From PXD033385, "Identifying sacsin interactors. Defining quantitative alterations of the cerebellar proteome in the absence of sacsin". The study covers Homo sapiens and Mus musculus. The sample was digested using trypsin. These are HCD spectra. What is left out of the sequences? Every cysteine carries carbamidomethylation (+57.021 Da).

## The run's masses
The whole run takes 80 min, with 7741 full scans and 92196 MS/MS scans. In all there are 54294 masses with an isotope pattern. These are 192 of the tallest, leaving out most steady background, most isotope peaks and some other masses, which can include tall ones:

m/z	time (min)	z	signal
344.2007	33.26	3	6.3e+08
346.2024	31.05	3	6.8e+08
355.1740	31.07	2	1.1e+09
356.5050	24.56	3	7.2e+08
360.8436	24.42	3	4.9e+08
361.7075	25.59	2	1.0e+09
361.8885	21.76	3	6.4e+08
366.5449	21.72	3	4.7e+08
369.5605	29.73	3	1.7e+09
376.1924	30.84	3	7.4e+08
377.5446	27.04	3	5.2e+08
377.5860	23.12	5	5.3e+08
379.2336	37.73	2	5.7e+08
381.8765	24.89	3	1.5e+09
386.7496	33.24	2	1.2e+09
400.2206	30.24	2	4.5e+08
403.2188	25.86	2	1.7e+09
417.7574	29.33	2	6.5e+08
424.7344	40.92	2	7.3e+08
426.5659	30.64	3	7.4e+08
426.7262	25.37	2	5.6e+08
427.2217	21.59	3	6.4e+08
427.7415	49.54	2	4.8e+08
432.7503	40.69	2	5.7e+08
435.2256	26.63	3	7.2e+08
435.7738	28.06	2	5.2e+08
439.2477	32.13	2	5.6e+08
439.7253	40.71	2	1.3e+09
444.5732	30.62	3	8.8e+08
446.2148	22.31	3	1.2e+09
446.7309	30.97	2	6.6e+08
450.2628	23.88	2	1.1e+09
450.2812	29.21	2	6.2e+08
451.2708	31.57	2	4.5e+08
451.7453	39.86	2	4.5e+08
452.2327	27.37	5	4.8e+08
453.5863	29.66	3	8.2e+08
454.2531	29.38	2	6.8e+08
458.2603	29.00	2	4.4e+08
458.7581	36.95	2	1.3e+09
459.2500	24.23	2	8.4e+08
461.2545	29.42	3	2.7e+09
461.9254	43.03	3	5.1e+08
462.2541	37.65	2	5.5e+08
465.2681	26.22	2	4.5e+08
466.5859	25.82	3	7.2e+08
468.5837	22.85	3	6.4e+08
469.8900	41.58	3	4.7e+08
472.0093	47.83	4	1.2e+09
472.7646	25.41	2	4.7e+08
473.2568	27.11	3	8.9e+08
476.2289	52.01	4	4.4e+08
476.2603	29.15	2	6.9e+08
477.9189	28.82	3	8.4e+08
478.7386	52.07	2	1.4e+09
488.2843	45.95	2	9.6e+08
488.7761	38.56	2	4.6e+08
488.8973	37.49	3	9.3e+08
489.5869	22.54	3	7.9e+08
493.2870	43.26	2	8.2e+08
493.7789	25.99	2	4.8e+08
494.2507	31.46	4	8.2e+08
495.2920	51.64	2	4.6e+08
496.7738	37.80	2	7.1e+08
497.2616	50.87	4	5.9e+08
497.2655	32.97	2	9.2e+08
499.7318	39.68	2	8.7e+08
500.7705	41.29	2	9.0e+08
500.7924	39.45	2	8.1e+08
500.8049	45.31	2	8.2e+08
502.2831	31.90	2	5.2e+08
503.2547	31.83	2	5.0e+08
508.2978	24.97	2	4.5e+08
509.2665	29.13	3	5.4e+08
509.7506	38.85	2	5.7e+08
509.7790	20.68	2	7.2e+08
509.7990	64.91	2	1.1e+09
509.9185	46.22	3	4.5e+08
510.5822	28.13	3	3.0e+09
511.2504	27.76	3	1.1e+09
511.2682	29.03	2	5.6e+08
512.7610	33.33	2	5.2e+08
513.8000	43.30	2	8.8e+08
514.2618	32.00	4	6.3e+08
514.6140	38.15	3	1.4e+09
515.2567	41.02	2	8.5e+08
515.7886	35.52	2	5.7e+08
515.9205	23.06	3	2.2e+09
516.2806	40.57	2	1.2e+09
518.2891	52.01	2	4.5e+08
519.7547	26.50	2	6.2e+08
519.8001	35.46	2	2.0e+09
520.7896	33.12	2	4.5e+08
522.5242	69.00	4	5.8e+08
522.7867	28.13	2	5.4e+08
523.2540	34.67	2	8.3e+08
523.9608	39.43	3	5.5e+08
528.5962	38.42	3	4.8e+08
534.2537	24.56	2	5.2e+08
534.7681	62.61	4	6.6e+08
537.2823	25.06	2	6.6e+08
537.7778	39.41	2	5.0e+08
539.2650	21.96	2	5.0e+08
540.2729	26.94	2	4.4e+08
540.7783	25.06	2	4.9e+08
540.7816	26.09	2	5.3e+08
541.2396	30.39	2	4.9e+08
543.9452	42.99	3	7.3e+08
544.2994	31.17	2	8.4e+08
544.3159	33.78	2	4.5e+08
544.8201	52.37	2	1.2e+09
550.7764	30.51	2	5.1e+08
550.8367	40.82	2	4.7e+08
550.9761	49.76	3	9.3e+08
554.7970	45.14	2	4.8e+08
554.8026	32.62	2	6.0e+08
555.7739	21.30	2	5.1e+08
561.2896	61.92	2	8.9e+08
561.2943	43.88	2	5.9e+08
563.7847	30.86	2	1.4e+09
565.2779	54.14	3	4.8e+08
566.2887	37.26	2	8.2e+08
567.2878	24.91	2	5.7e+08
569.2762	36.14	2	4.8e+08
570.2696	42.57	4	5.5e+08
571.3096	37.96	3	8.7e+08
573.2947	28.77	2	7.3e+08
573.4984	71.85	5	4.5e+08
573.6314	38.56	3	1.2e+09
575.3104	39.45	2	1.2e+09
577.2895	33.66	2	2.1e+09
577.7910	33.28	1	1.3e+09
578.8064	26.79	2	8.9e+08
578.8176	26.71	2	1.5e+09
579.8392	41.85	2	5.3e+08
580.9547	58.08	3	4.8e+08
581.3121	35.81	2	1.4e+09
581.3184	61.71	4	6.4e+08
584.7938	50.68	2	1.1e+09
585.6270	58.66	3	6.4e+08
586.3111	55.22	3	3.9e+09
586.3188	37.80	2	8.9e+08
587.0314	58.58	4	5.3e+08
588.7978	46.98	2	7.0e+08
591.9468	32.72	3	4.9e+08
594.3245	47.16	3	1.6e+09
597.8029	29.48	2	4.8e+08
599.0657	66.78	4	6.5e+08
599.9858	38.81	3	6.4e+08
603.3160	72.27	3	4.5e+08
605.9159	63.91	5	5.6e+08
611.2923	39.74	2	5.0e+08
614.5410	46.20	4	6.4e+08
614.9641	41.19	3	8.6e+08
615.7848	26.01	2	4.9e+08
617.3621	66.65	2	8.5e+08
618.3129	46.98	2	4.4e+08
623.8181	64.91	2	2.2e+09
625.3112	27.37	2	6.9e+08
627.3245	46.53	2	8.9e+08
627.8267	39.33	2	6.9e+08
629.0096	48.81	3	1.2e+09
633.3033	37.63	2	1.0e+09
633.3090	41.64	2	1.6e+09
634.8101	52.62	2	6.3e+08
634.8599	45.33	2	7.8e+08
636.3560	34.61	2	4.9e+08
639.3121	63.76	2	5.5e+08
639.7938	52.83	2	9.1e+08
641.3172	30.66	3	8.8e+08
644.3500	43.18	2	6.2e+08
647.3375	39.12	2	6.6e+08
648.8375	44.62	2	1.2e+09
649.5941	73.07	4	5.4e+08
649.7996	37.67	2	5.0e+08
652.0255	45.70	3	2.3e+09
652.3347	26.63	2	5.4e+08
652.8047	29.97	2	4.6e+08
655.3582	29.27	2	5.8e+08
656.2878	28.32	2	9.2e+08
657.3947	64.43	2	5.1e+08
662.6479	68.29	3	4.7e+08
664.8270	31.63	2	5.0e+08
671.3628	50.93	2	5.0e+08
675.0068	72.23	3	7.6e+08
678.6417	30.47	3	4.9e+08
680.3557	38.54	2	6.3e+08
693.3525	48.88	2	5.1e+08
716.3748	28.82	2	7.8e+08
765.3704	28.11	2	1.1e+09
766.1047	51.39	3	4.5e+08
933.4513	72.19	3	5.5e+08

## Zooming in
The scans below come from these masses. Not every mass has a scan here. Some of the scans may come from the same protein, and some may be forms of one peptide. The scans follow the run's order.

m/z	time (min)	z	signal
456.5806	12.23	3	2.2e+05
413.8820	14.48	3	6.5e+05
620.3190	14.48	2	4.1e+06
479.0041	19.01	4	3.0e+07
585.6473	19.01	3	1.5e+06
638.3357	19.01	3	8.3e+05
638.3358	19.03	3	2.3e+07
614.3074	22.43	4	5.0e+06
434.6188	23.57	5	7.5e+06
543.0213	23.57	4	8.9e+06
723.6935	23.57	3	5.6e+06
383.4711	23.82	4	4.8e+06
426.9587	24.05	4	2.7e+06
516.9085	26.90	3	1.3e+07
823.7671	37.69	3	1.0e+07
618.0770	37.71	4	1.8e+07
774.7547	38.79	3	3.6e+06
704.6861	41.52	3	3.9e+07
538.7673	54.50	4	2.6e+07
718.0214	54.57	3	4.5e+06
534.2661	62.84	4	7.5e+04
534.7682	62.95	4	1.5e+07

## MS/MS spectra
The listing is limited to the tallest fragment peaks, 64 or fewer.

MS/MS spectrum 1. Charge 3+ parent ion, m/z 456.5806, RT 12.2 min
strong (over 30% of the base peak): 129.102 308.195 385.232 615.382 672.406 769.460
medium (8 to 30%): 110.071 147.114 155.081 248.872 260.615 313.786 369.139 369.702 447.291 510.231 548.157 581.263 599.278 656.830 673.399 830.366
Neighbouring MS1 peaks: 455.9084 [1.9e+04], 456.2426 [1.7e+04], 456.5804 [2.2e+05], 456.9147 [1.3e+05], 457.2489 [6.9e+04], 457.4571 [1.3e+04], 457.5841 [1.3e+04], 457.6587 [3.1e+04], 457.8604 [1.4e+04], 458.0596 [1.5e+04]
First choice: QEQAAAPGPAATKK
Confidence in the match: 90%
Close rivals: -
Source protein: Cell cycle exit and neuronal differentiation protein 1 (Cend1, Q9JKC6)
Ions assigned: y1-H2O+ = 129.102; y1+ = 147.114; int(PG) = 155.081; y6++ = 308.195; b3-NH3+ = 369.139; y8++ = 385.232; y4+ = 447.291; b5-H2O+ = 510.231; b6-H2O+ = 581.263; b6+ = 599.278; y6+ = 615.382; y7+ = 672.406; y8+ = 769.460

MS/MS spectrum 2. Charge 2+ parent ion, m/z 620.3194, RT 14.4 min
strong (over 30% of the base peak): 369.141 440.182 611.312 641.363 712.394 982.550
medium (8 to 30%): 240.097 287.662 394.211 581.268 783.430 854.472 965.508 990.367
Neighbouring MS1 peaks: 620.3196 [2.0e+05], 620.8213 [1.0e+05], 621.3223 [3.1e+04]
First choice: QEQAAAPGPAATK
Confidence in the match: 90%
Close rivals: -
Source protein: Cell cycle exit and neuronal differentiation protein 1 (Cend1, Q9JKC6)
Ions assigned: b2-H2O+ = 240.097; b3-NH3+ = 369.141; int(PGPAA) = 394.211; b4-NH3+ = 440.182; b6-H2O+ = 581.268; parent-H2O++ = 611.312; y7+ = 641.363; y8+ = 712.394; y9+ = 783.430; y10+ = 854.472; y11-NH3+ = 965.508; y11+ = 982.550

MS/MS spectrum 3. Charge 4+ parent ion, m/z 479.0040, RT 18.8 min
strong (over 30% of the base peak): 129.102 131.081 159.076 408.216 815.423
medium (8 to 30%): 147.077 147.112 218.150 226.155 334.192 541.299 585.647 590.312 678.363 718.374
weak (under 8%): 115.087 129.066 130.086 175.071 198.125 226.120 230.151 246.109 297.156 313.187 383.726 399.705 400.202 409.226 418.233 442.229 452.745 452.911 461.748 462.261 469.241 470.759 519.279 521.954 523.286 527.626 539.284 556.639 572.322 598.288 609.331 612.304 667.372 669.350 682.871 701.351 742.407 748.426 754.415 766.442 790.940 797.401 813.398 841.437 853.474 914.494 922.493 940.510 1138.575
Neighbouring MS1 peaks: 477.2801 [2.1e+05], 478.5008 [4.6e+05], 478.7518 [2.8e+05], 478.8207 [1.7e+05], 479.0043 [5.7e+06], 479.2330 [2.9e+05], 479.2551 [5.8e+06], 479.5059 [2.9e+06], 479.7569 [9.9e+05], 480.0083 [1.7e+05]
First choice: SASSPKPDTKVPQATAEAK
Confidence in the match: 99%
Close rivals: -
Source protein: Cell cycle exit and neuronal differentiation protein 1 (Cend1, Q9JKC6)
Ions assigned: y1-H2O+ = 129.102; y1-NH3+ = 130.086; a2+ = 131.081; int(SS-CO) = 147.077; y1+ = 147.112; b2+ = 159.076; int(SS) = 175.071; int(PQ-CO) = 198.125; y2+ = 218.150; int(PQ) = 226.120; int(PK) = 226.155; int(TK) = 230.151; b3+ = 246.109; int(PQA) = 297.156; int(SPK) = 313.187; y8-NH3++ = 399.705; y8++ = 408.216; y4+ = 418.233; int(KPDT) = 442.229; int(PQATA) = 469.241; y5+ = 519.279; y15+++ = 527.626; int(PKPDT) = 539.284; int(PDTKV) = 541.299; y16+++ = 556.639; y11++ = 572.322; y17+++ = 585.647; y6+ = 590.312; y18+++ = 609.331; y13-H2O++ = 669.350; y13++ = 678.363; y7-NH3+ = 701.351; y7+ = 718.374; y14++ = 742.407; y15++ = 790.940; y8+ = 815.423; y9+ = 914.494

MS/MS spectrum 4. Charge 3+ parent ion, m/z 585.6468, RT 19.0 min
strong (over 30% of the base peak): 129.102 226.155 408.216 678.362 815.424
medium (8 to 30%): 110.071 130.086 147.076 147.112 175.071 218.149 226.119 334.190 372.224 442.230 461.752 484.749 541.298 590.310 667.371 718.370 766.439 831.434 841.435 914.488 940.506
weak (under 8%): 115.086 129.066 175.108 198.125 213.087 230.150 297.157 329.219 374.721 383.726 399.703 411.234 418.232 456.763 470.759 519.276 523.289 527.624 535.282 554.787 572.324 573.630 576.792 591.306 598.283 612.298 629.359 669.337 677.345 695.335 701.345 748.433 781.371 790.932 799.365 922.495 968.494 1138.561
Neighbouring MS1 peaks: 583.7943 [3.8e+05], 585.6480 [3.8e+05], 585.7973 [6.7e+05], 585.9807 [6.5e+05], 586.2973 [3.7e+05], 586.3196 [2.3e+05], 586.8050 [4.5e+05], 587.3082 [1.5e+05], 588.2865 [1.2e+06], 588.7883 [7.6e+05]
Against scan 3, this peptide measures about 158.07 Da lighter. The two peak together, so the shorter may have broken off the longer in the ion source. The peaks in common include scan 3's y7+, y8+, y8++, y9+, y11++, y13++, y15++ and y15+++.
First choice: SSPKPDTKVPQATAEAK
Confidence in the match: 99%
Close rivals: -
Source protein: Cell cycle exit and neuronal differentiation protein 1 (Cend1, Q9JKC6)
Ions assigned: y1-H2O+ = 129.102; y1-NH3+ = 130.086; a2+ = 147.076; y1+ = 147.112; b2+ = 175.071; int(PQ-CO) = 198.125; int(PD) = 213.087; y2+ = 218.149; int(PQ) = 226.119; int(PK) = 226.155; int(TK) = 230.150; int(PQA) = 297.157; int(TKV) = 329.219; y8-NH3++ = 399.703; y8++ = 408.216; y4+ = 418.232; int(KPDT) = 442.230; b9-H2O++ = 461.752; b9++ = 470.759; y5+ = 519.276; y15+++ = 527.624; int(PDTKV) = 541.298; y11++ = 572.324; y6+ = 590.310; int(PQATAE) = 598.283; b6+ = 612.298; int(PKPDTK) = 667.371; y13++ = 678.362; b7-H2O+ = 695.335; y7-NH3+ = 701.345; y7+ = 718.370; y15++ = 790.932; y8+ = 815.424; b8+ = 841.435; y9+ = 914.488; b9-H2O+ = 922.495; b9+ = 940.506

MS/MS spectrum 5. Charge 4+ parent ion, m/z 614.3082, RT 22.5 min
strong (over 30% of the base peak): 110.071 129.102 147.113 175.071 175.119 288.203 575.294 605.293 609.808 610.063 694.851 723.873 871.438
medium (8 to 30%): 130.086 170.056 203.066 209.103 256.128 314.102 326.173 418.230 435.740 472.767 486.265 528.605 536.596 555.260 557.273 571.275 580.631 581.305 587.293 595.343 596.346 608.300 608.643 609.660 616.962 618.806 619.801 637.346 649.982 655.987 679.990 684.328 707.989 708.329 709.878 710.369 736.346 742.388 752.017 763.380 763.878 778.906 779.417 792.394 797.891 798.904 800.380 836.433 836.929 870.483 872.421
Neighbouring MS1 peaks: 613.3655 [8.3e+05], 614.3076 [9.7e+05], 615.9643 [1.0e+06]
First choice: ERASLASRYDSPLHSASHAPSSK
Confidence in the match: 90%
Close rivals: -
Source protein: Actin-binding LIM protein 1 (Ablim1, Q8K4G5)
Ions assigned: Imm-H = 110.071; y1-H2O+ = 129.102; y1-NH3+ = 130.086; y1+ = 147.113; int(APS) = 256.128; y4+ = 418.230; b14+++ = 528.605; b10++ = 575.294; y16+++ = 580.631; y12++ = 609.808; parent-NH3++++ = 610.063; b11++ = 618.806; b18+++ = 655.987; b13++ = 723.873; b14++ = 792.394; y9+ = 871.438

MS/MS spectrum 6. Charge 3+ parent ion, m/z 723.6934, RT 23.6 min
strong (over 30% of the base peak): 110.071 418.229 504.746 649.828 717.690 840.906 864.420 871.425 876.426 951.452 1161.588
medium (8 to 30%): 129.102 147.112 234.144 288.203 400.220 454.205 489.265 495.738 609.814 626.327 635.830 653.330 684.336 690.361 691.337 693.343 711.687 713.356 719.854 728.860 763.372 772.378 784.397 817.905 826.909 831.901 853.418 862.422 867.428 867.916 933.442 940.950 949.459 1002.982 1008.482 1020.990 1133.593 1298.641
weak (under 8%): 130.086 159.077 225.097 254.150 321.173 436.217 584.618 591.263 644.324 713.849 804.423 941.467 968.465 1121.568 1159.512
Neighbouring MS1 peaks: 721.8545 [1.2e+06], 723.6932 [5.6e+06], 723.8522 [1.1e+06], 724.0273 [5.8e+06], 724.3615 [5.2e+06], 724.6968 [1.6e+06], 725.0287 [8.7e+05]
Relative to scan 5, the neutral mass is about 285.15 Da lighter. The peaks in common include scan 5's y1+, y4+, y9+ and y12++. Moved by the same mass, divided by the ion's charge: that scan's b14++ to 649.828 (b12++ here).
First choice: ASLASRYDSPLHSASHAPSSK
Confidence in the match: 99%
Close rivals: -
Source protein: Actin-binding LIM protein 1 (Ablim1, Q8K4G5)
Ions assigned: Imm-H = 110.071; y1-H2O+ = 129.102; y1-NH3+ = 130.086; y1+ = 147.112; b2+ = 159.077; int(HS) = 225.097; y2+ = 234.144; b3-H2O+ = 254.150; y3+ = 321.173; y4-H2O+ = 400.220; y4+ = 418.229; y9++ = 436.217; y5+ = 489.265; y10-H2O++ = 495.738; y10++ = 504.746; y12++ = 609.814; y6+ = 626.327; y13-H2O++ = 644.324; b12++ = 649.828; y13++ = 653.330; b13-H2O++ = 684.336; b13++ = 693.343; y7+ = 713.356; parent-H2O+++ = 717.690; b14-H2O++ = 719.854; b14++ = 728.860; b15-H2O++ = 763.372; b15++ = 772.378; y8+ = 784.397; b16-H2O++ = 831.901; b16++ = 840.906; y9-H2O+ = 853.418; b8+ = 864.420; b17-NH3++ = 867.916; y9+ = 871.425; b17++ = 876.426; b9-H2O+ = 933.442; y18-NH3++ = 940.950; y18++ = 949.459; b9+ = 951.452; b19++ = 968.465; b20-H2O++ = 1002.982; y10+ = 1008.482; y11+ = 1121.568; a11+ = 1133.593; b11+ = 1161.588; b12+ = 1298.641

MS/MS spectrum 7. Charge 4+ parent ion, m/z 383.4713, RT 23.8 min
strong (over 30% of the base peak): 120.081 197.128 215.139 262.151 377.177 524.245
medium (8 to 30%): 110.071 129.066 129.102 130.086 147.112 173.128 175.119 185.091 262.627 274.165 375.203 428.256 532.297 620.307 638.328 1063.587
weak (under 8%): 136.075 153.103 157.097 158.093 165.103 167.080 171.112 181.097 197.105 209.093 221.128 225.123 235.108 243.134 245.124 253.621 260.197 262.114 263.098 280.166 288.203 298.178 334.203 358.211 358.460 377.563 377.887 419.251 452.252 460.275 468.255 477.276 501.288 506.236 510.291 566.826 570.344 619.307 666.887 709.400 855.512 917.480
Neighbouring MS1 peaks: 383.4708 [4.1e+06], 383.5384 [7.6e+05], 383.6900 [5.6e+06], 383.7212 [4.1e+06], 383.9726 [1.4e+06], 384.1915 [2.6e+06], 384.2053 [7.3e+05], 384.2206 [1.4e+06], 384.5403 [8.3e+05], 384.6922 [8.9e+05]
First choice: TPSLPT[-18.0106]PPTREPKK
Confidence in the match: 30%
Close rivals: -
Source protein: Microtubule-associated protein tau (Mapt, P10637), if the peptide is right
Ions assigned: y1-H2O+ = 129.102; y1-NH3+ = 130.086; y1+ = 147.112; a2+ = 171.112; b2-H2O+ = 181.097; y13++++ = 358.211; y13++++ M+1 = 358.460; y7-H2O++ = 419.251; y7++ = 428.256; y13+++ = 477.276; y10++ = 566.826; y12++ = 666.887; y7+ = 855.512

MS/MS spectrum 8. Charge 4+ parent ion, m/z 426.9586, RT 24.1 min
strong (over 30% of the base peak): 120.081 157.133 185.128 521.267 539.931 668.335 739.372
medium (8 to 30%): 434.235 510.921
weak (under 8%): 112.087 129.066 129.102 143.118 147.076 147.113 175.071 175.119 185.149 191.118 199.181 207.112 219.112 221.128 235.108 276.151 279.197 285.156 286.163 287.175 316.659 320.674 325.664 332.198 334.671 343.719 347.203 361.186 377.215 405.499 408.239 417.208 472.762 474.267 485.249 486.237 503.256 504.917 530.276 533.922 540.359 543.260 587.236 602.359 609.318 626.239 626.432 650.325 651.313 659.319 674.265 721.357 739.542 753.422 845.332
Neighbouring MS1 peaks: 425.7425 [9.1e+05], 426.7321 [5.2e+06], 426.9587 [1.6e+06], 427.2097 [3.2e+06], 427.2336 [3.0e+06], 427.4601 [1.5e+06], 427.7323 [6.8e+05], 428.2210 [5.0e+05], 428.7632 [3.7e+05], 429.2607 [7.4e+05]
First choice: SSGREEDEEELLRR
Confidence in the match: 99%
Close rivals: -
Source protein: Actin-binding LIM protein 1 (Ablim1, Q8K4G5)
Ions assigned: Imm-R-NH3 = 112.087; a2+ = 147.076; b2+ = 175.071; y1+ = 175.119; y4++ = 279.197; y5++ = 343.719; y6++ = 408.239; y7++ = 472.762; y12+++ = 510.921; y8-H2O++ = 521.267; y8++ = 530.276; y13+++ = 539.931; y4-NH3+ = 540.359; y10++ = 659.319
Looks chimeric with: LAFSSTAR, charge 2, m/z 426.73; its peaks: b2+ = 185.128; b3+ = 332.198; y3+ = 347.203; y4+ = 434.235; y6+ = 668.335; y7+ = 739.372

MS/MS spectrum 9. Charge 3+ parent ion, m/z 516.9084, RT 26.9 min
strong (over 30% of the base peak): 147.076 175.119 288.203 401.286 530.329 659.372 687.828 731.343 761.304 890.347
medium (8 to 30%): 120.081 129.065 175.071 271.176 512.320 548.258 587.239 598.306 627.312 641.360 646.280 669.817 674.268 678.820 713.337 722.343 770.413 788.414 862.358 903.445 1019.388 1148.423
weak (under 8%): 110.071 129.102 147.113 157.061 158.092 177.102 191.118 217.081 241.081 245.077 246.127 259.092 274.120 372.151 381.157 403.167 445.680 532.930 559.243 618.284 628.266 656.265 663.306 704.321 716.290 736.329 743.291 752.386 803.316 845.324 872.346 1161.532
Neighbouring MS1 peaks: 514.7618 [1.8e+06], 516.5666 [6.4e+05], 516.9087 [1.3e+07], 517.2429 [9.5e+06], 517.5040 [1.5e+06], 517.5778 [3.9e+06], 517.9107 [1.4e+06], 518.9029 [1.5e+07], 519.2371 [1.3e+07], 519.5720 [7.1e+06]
First choice: SSGREEDEEELLR
Confidence in the match: 99%
Close rivals: -
Source protein: Actin-binding LIM protein 1 (Ablim1, Q8K4G5)
Ions assigned: a2+ = 147.076; b2-H2O+ = 157.061; y1-NH3+ = 158.092; b2+ = 175.071; y1+ = 175.119; int(ED-CO) = 217.081; int(EE-H2O) = 241.081; int(ED) = 245.077; int(EE) = 259.092; y2-NH3+ = 271.176; y2+ = 288.203; b7-H2O++ = 372.151; b7++ = 381.157; y3+ = 401.286; b8++ = 445.680; y4-H2O+ = 512.320; y4+ = 530.329; a6+ = 618.284; b6-H2O+ = 628.266; y5-H2O+ = 641.360; b6+ = 646.280; y5+ = 659.372; y11-H2O++ = 678.820; y11++ = 687.828; y12-H2O++ = 722.343; y12++ = 731.343; b7-H2O+ = 743.291; b7+ = 761.304; y6+ = 788.414; a8+ = 862.358; b8+ = 890.347; y7+ = 903.445; b9+ = 1019.388; b10+ = 1148.423; y9+ = 1161.532

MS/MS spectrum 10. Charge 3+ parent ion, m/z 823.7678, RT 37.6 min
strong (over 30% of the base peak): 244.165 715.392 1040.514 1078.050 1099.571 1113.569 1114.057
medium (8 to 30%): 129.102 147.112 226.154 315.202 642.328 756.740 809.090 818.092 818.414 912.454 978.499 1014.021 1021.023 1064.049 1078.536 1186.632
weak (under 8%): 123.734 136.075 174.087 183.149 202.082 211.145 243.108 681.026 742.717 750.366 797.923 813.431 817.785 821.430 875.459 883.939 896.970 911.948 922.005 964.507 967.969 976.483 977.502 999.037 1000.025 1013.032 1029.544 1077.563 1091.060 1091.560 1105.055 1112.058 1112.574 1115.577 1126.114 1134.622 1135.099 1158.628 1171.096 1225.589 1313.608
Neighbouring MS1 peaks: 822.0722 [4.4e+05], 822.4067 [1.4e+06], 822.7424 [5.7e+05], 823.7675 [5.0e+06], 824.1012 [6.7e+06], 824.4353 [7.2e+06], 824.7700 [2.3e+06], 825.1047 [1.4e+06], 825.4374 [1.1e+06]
First choice: NSPLPYRPDSRPLTPTYAQAPK
Confidence in the match: 99%
Close rivals: -
Source protein: Actin-binding LIM protein 1 (Ablim1, Q8K4G5)
Ions assigned: y1-H2O+ = 129.102; Imm-Y = 136.075; y1+ = 147.112; a2+ = 174.087; int(PL-CO) = 183.149; b2+ = 202.082; int(PL) = 211.145; y2-H2O+ = 226.154; y2+ = 244.165; y3+ = 315.202; b11++ = 642.328; y13++ = 715.392; y20+++ = 756.740; b14++ = 797.923; parent-NH3+++ = 818.092; y15++ = 821.430; y8+ = 875.459; b16++ = 896.970; b17++ = 978.499; b18++ = 1014.021; y18-NH3++ = 1021.023; y18++ = 1029.544; b9+ = 1040.514; y19-NH3++ = 1077.563; b19++ = 1078.050; b20-NH3++ = 1105.055; b20++ = 1113.569; y20++ = 1134.622; y11+ = 1186.632

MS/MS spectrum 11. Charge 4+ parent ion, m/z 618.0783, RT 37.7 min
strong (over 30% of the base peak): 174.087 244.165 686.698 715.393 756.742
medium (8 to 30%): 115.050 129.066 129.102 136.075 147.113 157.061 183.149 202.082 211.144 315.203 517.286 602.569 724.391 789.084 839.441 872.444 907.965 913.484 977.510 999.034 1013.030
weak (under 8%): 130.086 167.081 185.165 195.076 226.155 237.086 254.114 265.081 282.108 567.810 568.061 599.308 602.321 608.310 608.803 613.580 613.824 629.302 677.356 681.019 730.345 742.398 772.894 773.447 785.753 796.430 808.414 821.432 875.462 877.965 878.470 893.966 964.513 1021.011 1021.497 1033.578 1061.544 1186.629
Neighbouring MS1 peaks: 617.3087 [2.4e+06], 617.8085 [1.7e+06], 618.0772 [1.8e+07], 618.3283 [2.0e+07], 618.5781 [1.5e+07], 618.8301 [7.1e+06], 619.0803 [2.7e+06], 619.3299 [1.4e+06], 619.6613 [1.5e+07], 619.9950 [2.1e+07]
The same neutral mass as scan 10, at another charge and at about the same time. The peaks in common include that scan's b2+, y1+, y2+, y3+, y8+, y13++, y15++ and y20+++.
First choice: NSPLPYRPDSRPLTPTYAQAPK
Confidence in the match: 99%
Close rivals: -
Source protein: Actin-binding LIM protein 1 (Ablim1, Q8K4G5)
Ions assigned: y1-H2O+ = 129.102; y1-NH3+ = 130.086; Imm-Y = 136.075; y1+ = 147.113; a2+ = 174.087; int(PL-CO) = 183.149; b2+ = 202.082; int(PL) = 211.144; y2-H2O+ = 226.155; y2+ = 244.165; b3-NH3+ = 282.108; y3+ = 315.203; y20++++ = 567.810; y20++++ M+1 = 568.061; parent-H2O++++ = 613.580; parent-NH3++++ = 613.824; int(PYRPD) = 629.302; y6+ = 677.356; y18+++ = 686.698; y13++ = 715.393; y19+++ = 724.391; y20+++ = 756.742; y21+++ = 785.753; y15++ = 821.432; y8+ = 875.462

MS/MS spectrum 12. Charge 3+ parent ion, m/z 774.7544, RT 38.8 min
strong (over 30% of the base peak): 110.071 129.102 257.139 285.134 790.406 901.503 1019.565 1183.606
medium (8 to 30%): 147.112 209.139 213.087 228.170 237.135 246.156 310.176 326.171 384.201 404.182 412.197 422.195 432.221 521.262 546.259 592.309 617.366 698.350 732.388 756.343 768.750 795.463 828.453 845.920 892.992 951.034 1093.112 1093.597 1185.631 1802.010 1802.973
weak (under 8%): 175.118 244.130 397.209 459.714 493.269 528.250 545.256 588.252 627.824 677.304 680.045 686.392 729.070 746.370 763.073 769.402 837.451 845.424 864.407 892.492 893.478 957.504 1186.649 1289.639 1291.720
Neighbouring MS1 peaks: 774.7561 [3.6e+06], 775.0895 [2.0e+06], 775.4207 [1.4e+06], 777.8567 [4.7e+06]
First choice: HFHVPDQGINIYRKPPIYK
Confidence in the match: 99%
Close rivals: -
Source protein: Actin-binding LIM protein 1 (Ablim1, Q8K4G5)
Ions assigned: Imm-H = 110.071; y1-H2O+ = 129.102; y1+ = 147.112; int(HV-CO) = 209.139; int(PD) = 213.087; int(HV) = 237.135; a2+ = 257.139; b2+ = 285.134; y2+ = 310.176; int(FHV) = 384.201; b3-H2O+ = 404.182; b3+ = 422.195; b8++ = 459.714; a4+ = 493.269; b4+ = 521.262; y5+ = 617.366; y17+++ = 680.045; y18+++ = 729.070; parent-H2O+++ = 768.750; y13++ = 795.463; y15-H2O++ = 892.492; y15-NH3++ = 892.992; y15++ = 901.503; y16++ = 951.034; y17++ = 1019.565; y18++ = 1093.112; y15+ = 1802.010

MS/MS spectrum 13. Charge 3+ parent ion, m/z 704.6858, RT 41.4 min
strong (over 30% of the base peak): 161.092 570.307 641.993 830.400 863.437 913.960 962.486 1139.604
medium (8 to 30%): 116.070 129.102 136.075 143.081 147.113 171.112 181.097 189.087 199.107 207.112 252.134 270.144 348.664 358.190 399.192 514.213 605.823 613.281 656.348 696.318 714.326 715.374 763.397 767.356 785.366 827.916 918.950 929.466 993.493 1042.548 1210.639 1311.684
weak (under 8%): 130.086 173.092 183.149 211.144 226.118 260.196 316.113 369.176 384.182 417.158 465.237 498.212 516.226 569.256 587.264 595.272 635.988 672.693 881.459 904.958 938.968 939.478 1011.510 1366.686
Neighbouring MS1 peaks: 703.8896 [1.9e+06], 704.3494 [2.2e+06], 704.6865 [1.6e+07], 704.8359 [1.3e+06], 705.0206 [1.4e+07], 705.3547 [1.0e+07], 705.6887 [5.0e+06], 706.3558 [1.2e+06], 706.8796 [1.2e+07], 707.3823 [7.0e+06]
First choice: STPTAEDVTAPLVDERAPDK
Confidence in the match: 99%
Close rivals: -
Source protein: Microtubule-associated protein tau (Mapt, P10637)
Ions assigned: y1-H2O+ = 129.102; y1-NH3+ = 130.086; y1+ = 147.113; a2+ = 161.092; int(TP-CO) = 171.112; int(TA) = 173.092; int(TP-H2O) = 181.097; int(PL-CO) = 183.149; b2+ = 189.087; int(TP) = 199.107; int(PL) = 211.144; int(PTA-H2O) = 252.134; int(PTA) = 270.144; int(AED) = 316.113; y6++ = 358.190; b4-H2O+ = 369.176; int(TAED) = 417.158; y8++ = 465.237; int(PTAED) = 514.213; b6-H2O+ = 569.256; y10++ = 570.307; b6+ = 587.264; y11++ = 605.823; int(PTAEDV) = 613.281; y18+++ = 641.993; y12++ = 656.348; y6+ = 715.374; y14++ = 763.397; y15++ = 827.916; y7+ = 830.400; y16++ = 863.437; y17-H2O++ = 904.958; y17++ = 913.960; y8+ = 929.466; y18++ = 962.486; y9+ = 1042.548; y10+ = 1139.604; y11+ = 1210.639; y12+ = 1311.684

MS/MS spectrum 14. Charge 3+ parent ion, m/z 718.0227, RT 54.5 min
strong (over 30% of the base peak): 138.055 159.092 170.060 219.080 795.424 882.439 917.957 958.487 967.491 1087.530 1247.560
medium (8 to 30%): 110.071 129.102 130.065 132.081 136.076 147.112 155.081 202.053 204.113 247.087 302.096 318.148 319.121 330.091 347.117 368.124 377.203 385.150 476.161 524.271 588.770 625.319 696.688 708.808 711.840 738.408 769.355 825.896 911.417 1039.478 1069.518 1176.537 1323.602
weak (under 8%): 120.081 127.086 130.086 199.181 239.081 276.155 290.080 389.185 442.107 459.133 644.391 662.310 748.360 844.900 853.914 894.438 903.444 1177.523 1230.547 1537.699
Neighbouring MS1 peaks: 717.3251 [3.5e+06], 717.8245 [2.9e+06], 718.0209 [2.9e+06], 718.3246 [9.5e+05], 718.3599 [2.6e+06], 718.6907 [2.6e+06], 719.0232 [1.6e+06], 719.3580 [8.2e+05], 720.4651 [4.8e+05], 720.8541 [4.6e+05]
First choice: AM[+15.9949]VALIDVFHQYSGREGDK
Confidence in the match: 99%
Close rivals: -
Source protein: Protein S100-B (S100b, P50114)
Ions assigned: Imm-H = 110.071; Imm-F = 120.081; y1-H2O+ = 129.102; y1-NH3+ = 130.086; Imm-Y = 136.076; y1+ = 147.112; b2-CH4SO+ = 155.081; b2+ = 219.080; int(EGD) = 302.096; b3+ = 318.148; b4+ = 389.185; y10++ = 588.770; y11++ = 662.310; parent-CH4SO+++ = 696.688; y12++ = 711.840; y7+ = 748.360; y13++ = 769.355; y14++ = 825.896; y15++ = 882.439; y8+ = 911.417; y16++ = 917.957; y17-H2O++ = 958.487; y17++ = 967.491; y9+ = 1039.478; y10+ = 1176.537; y11+ = 1323.602; y13+ = 1537.699
Looks chimeric with: WCEYGLTFTEK, charge 2, m/z 717.33; its peaks: y2+ = 276.155; b2+ = 347.117; y3+ = 377.203; b3+ = 476.161; y4+ = 524.271; y5+ = 625.319; y7+ = 795.424; y9+ = 1087.530; y10+ = 1247.560

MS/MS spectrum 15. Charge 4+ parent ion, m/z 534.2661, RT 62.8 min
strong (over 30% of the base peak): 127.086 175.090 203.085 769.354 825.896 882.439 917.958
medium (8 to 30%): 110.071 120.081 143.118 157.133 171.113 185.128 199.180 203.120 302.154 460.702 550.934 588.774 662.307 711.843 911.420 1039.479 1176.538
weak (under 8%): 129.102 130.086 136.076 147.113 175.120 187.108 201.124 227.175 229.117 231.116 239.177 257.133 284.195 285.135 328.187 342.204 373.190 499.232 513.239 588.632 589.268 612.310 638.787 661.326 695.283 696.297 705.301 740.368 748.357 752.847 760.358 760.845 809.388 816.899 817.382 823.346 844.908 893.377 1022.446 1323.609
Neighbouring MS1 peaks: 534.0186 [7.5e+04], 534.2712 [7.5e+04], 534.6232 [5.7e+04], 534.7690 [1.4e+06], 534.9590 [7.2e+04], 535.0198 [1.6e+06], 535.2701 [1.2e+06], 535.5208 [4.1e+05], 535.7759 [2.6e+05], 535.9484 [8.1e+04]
First choice: no peptide assigned

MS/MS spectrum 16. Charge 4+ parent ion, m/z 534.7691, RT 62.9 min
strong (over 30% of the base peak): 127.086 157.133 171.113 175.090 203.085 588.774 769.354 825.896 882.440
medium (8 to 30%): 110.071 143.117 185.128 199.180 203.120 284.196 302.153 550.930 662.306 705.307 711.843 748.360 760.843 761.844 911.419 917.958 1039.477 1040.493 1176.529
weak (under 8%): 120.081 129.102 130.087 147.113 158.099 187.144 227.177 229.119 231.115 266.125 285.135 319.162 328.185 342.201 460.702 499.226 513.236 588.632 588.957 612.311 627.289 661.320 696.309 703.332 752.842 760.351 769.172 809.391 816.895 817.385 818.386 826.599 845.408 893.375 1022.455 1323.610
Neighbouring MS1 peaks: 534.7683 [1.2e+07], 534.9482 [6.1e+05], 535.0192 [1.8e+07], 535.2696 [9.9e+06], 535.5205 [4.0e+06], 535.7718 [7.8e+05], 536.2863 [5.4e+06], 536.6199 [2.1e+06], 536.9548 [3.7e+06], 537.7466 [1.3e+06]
Relative to scan 14, this peptide measures about 16.00 Da lighter. Shared peaks include scan 14's y10++, y11+, y11++, y12++, y13++, y14++, y15++ and y16++. Moved by the same mass: that scan's b2+ to 203.085, b3+ to 302.153.
First choice: AMVALIDVFHQYSGREGDK
Confidence in the match: 99%
Close rivals: -
Source protein: Protein S100-B (S100b, P50114)
Ions assigned: Imm-H = 110.071; Imm-F = 120.081; y1-H2O+ = 129.102; y1-NH3+ = 130.087; int(VA-CO) = 143.117; y1+ = 147.113; int(AL-CO) = 157.133; int(VA) = 171.113; a2+ = 175.090; int(AL) = 185.128; int(LI-CO) = 199.180; b2+ = 203.085; int(MV-CO) = 203.120; int(LI) = 227.177; int(ID) = 229.119; int(MV) = 231.115; int(HQ) = 266.125; int(VAL) = 284.196; int(FH) = 285.135; b3+ = 302.153; y3+ = 319.162; int(IDV) = 328.185; int(LID) = 342.201; int(DVFH) = 499.226; y13+++ = 513.236; y14+++ = 550.930; y15+++ = 588.632; y10++ = 588.774; y16+++ = 612.311; y6+ = 661.320; y11++ = 662.306; y12-NH3++ = 703.332; y12++ = 711.843; y7+ = 748.360; y13-H2O++ = 760.351; y13-NH3++ = 760.843; y13++ = 769.354; y14-H2O++ = 816.895; y14-NH3++ = 817.385; y14++ = 825.896; y15++ = 882.440; y8+ = 911.419; y16++ = 917.958; y9-NH3+ = 1022.455; y9+ = 1039.477; y10+ = 1176.529; y11+ = 1323.610

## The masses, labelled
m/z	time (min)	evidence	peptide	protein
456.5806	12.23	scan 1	QEQAAAPGPAATKK	Cend1
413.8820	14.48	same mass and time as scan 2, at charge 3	QEQAAAPGPAATK	Cend1
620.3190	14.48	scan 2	QEQAAAPGPAATK	Cend1
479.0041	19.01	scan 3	SASSPKPDTKVPQATAEAK	Cend1
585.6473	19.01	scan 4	SSPKPDTKVPQATAEAK	Cend1
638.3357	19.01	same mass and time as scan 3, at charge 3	SASSPKPDTKVPQATAEAK	Cend1
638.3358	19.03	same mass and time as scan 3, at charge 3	SASSPKPDTKVPQATAEAK	Cend1
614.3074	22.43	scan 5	ERASLASRYDSPLHSASHAPSSK	Ablim1
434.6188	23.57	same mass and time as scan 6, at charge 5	ASLASRYDSPLHSASHAPSSK	Ablim1
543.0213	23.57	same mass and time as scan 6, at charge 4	ASLASRYDSPLHSASHAPSSK	Ablim1
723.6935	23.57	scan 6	ASLASRYDSPLHSASHAPSSK	Ablim1
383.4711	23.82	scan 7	TPSLPT[-18.0106]PPTREPKK (only a guess)	Mapt, if the peptide is right
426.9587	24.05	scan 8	SSGREEDEEELLRR	Ablim1
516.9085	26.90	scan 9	SSGREEDEEELLR	Ablim1
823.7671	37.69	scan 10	NSPLPYRPDSRPLTPTYAQAPK	Ablim1
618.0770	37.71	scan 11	NSPLPYRPDSRPLTPTYAQAPK	Ablim1
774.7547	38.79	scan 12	HFHVPDQGINIYRKPPIYK	Ablim1
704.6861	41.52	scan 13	STPTAEDVTAPLVDERAPDK	Mapt
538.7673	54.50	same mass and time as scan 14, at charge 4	AM[+15.9949]VALIDVFHQYSGREGDK	S100b
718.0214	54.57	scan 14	AM[+15.9949]VALIDVFHQYSGREGDK	S100b
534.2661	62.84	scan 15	not assigned	-
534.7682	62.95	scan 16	AMVALIDVFHQYSGREGDK	S100b

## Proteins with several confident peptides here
- Scans 1, 2, 3 and 4: 4 peptides of Cell cycle exit and neuronal differentiation protein 1 (Cend1, Q9JKC6). These scans cover residues 7-25 and 49-62 of its 149 residues.
- Scans 5, 6, 8, 9, 10, 11 and 12: 6 peptides of Actin-binding LIM protein 1 (Ablim1, Q8K4G5). These scans cover residues 573-613, 670-683 and 713-735 of its 861 residues.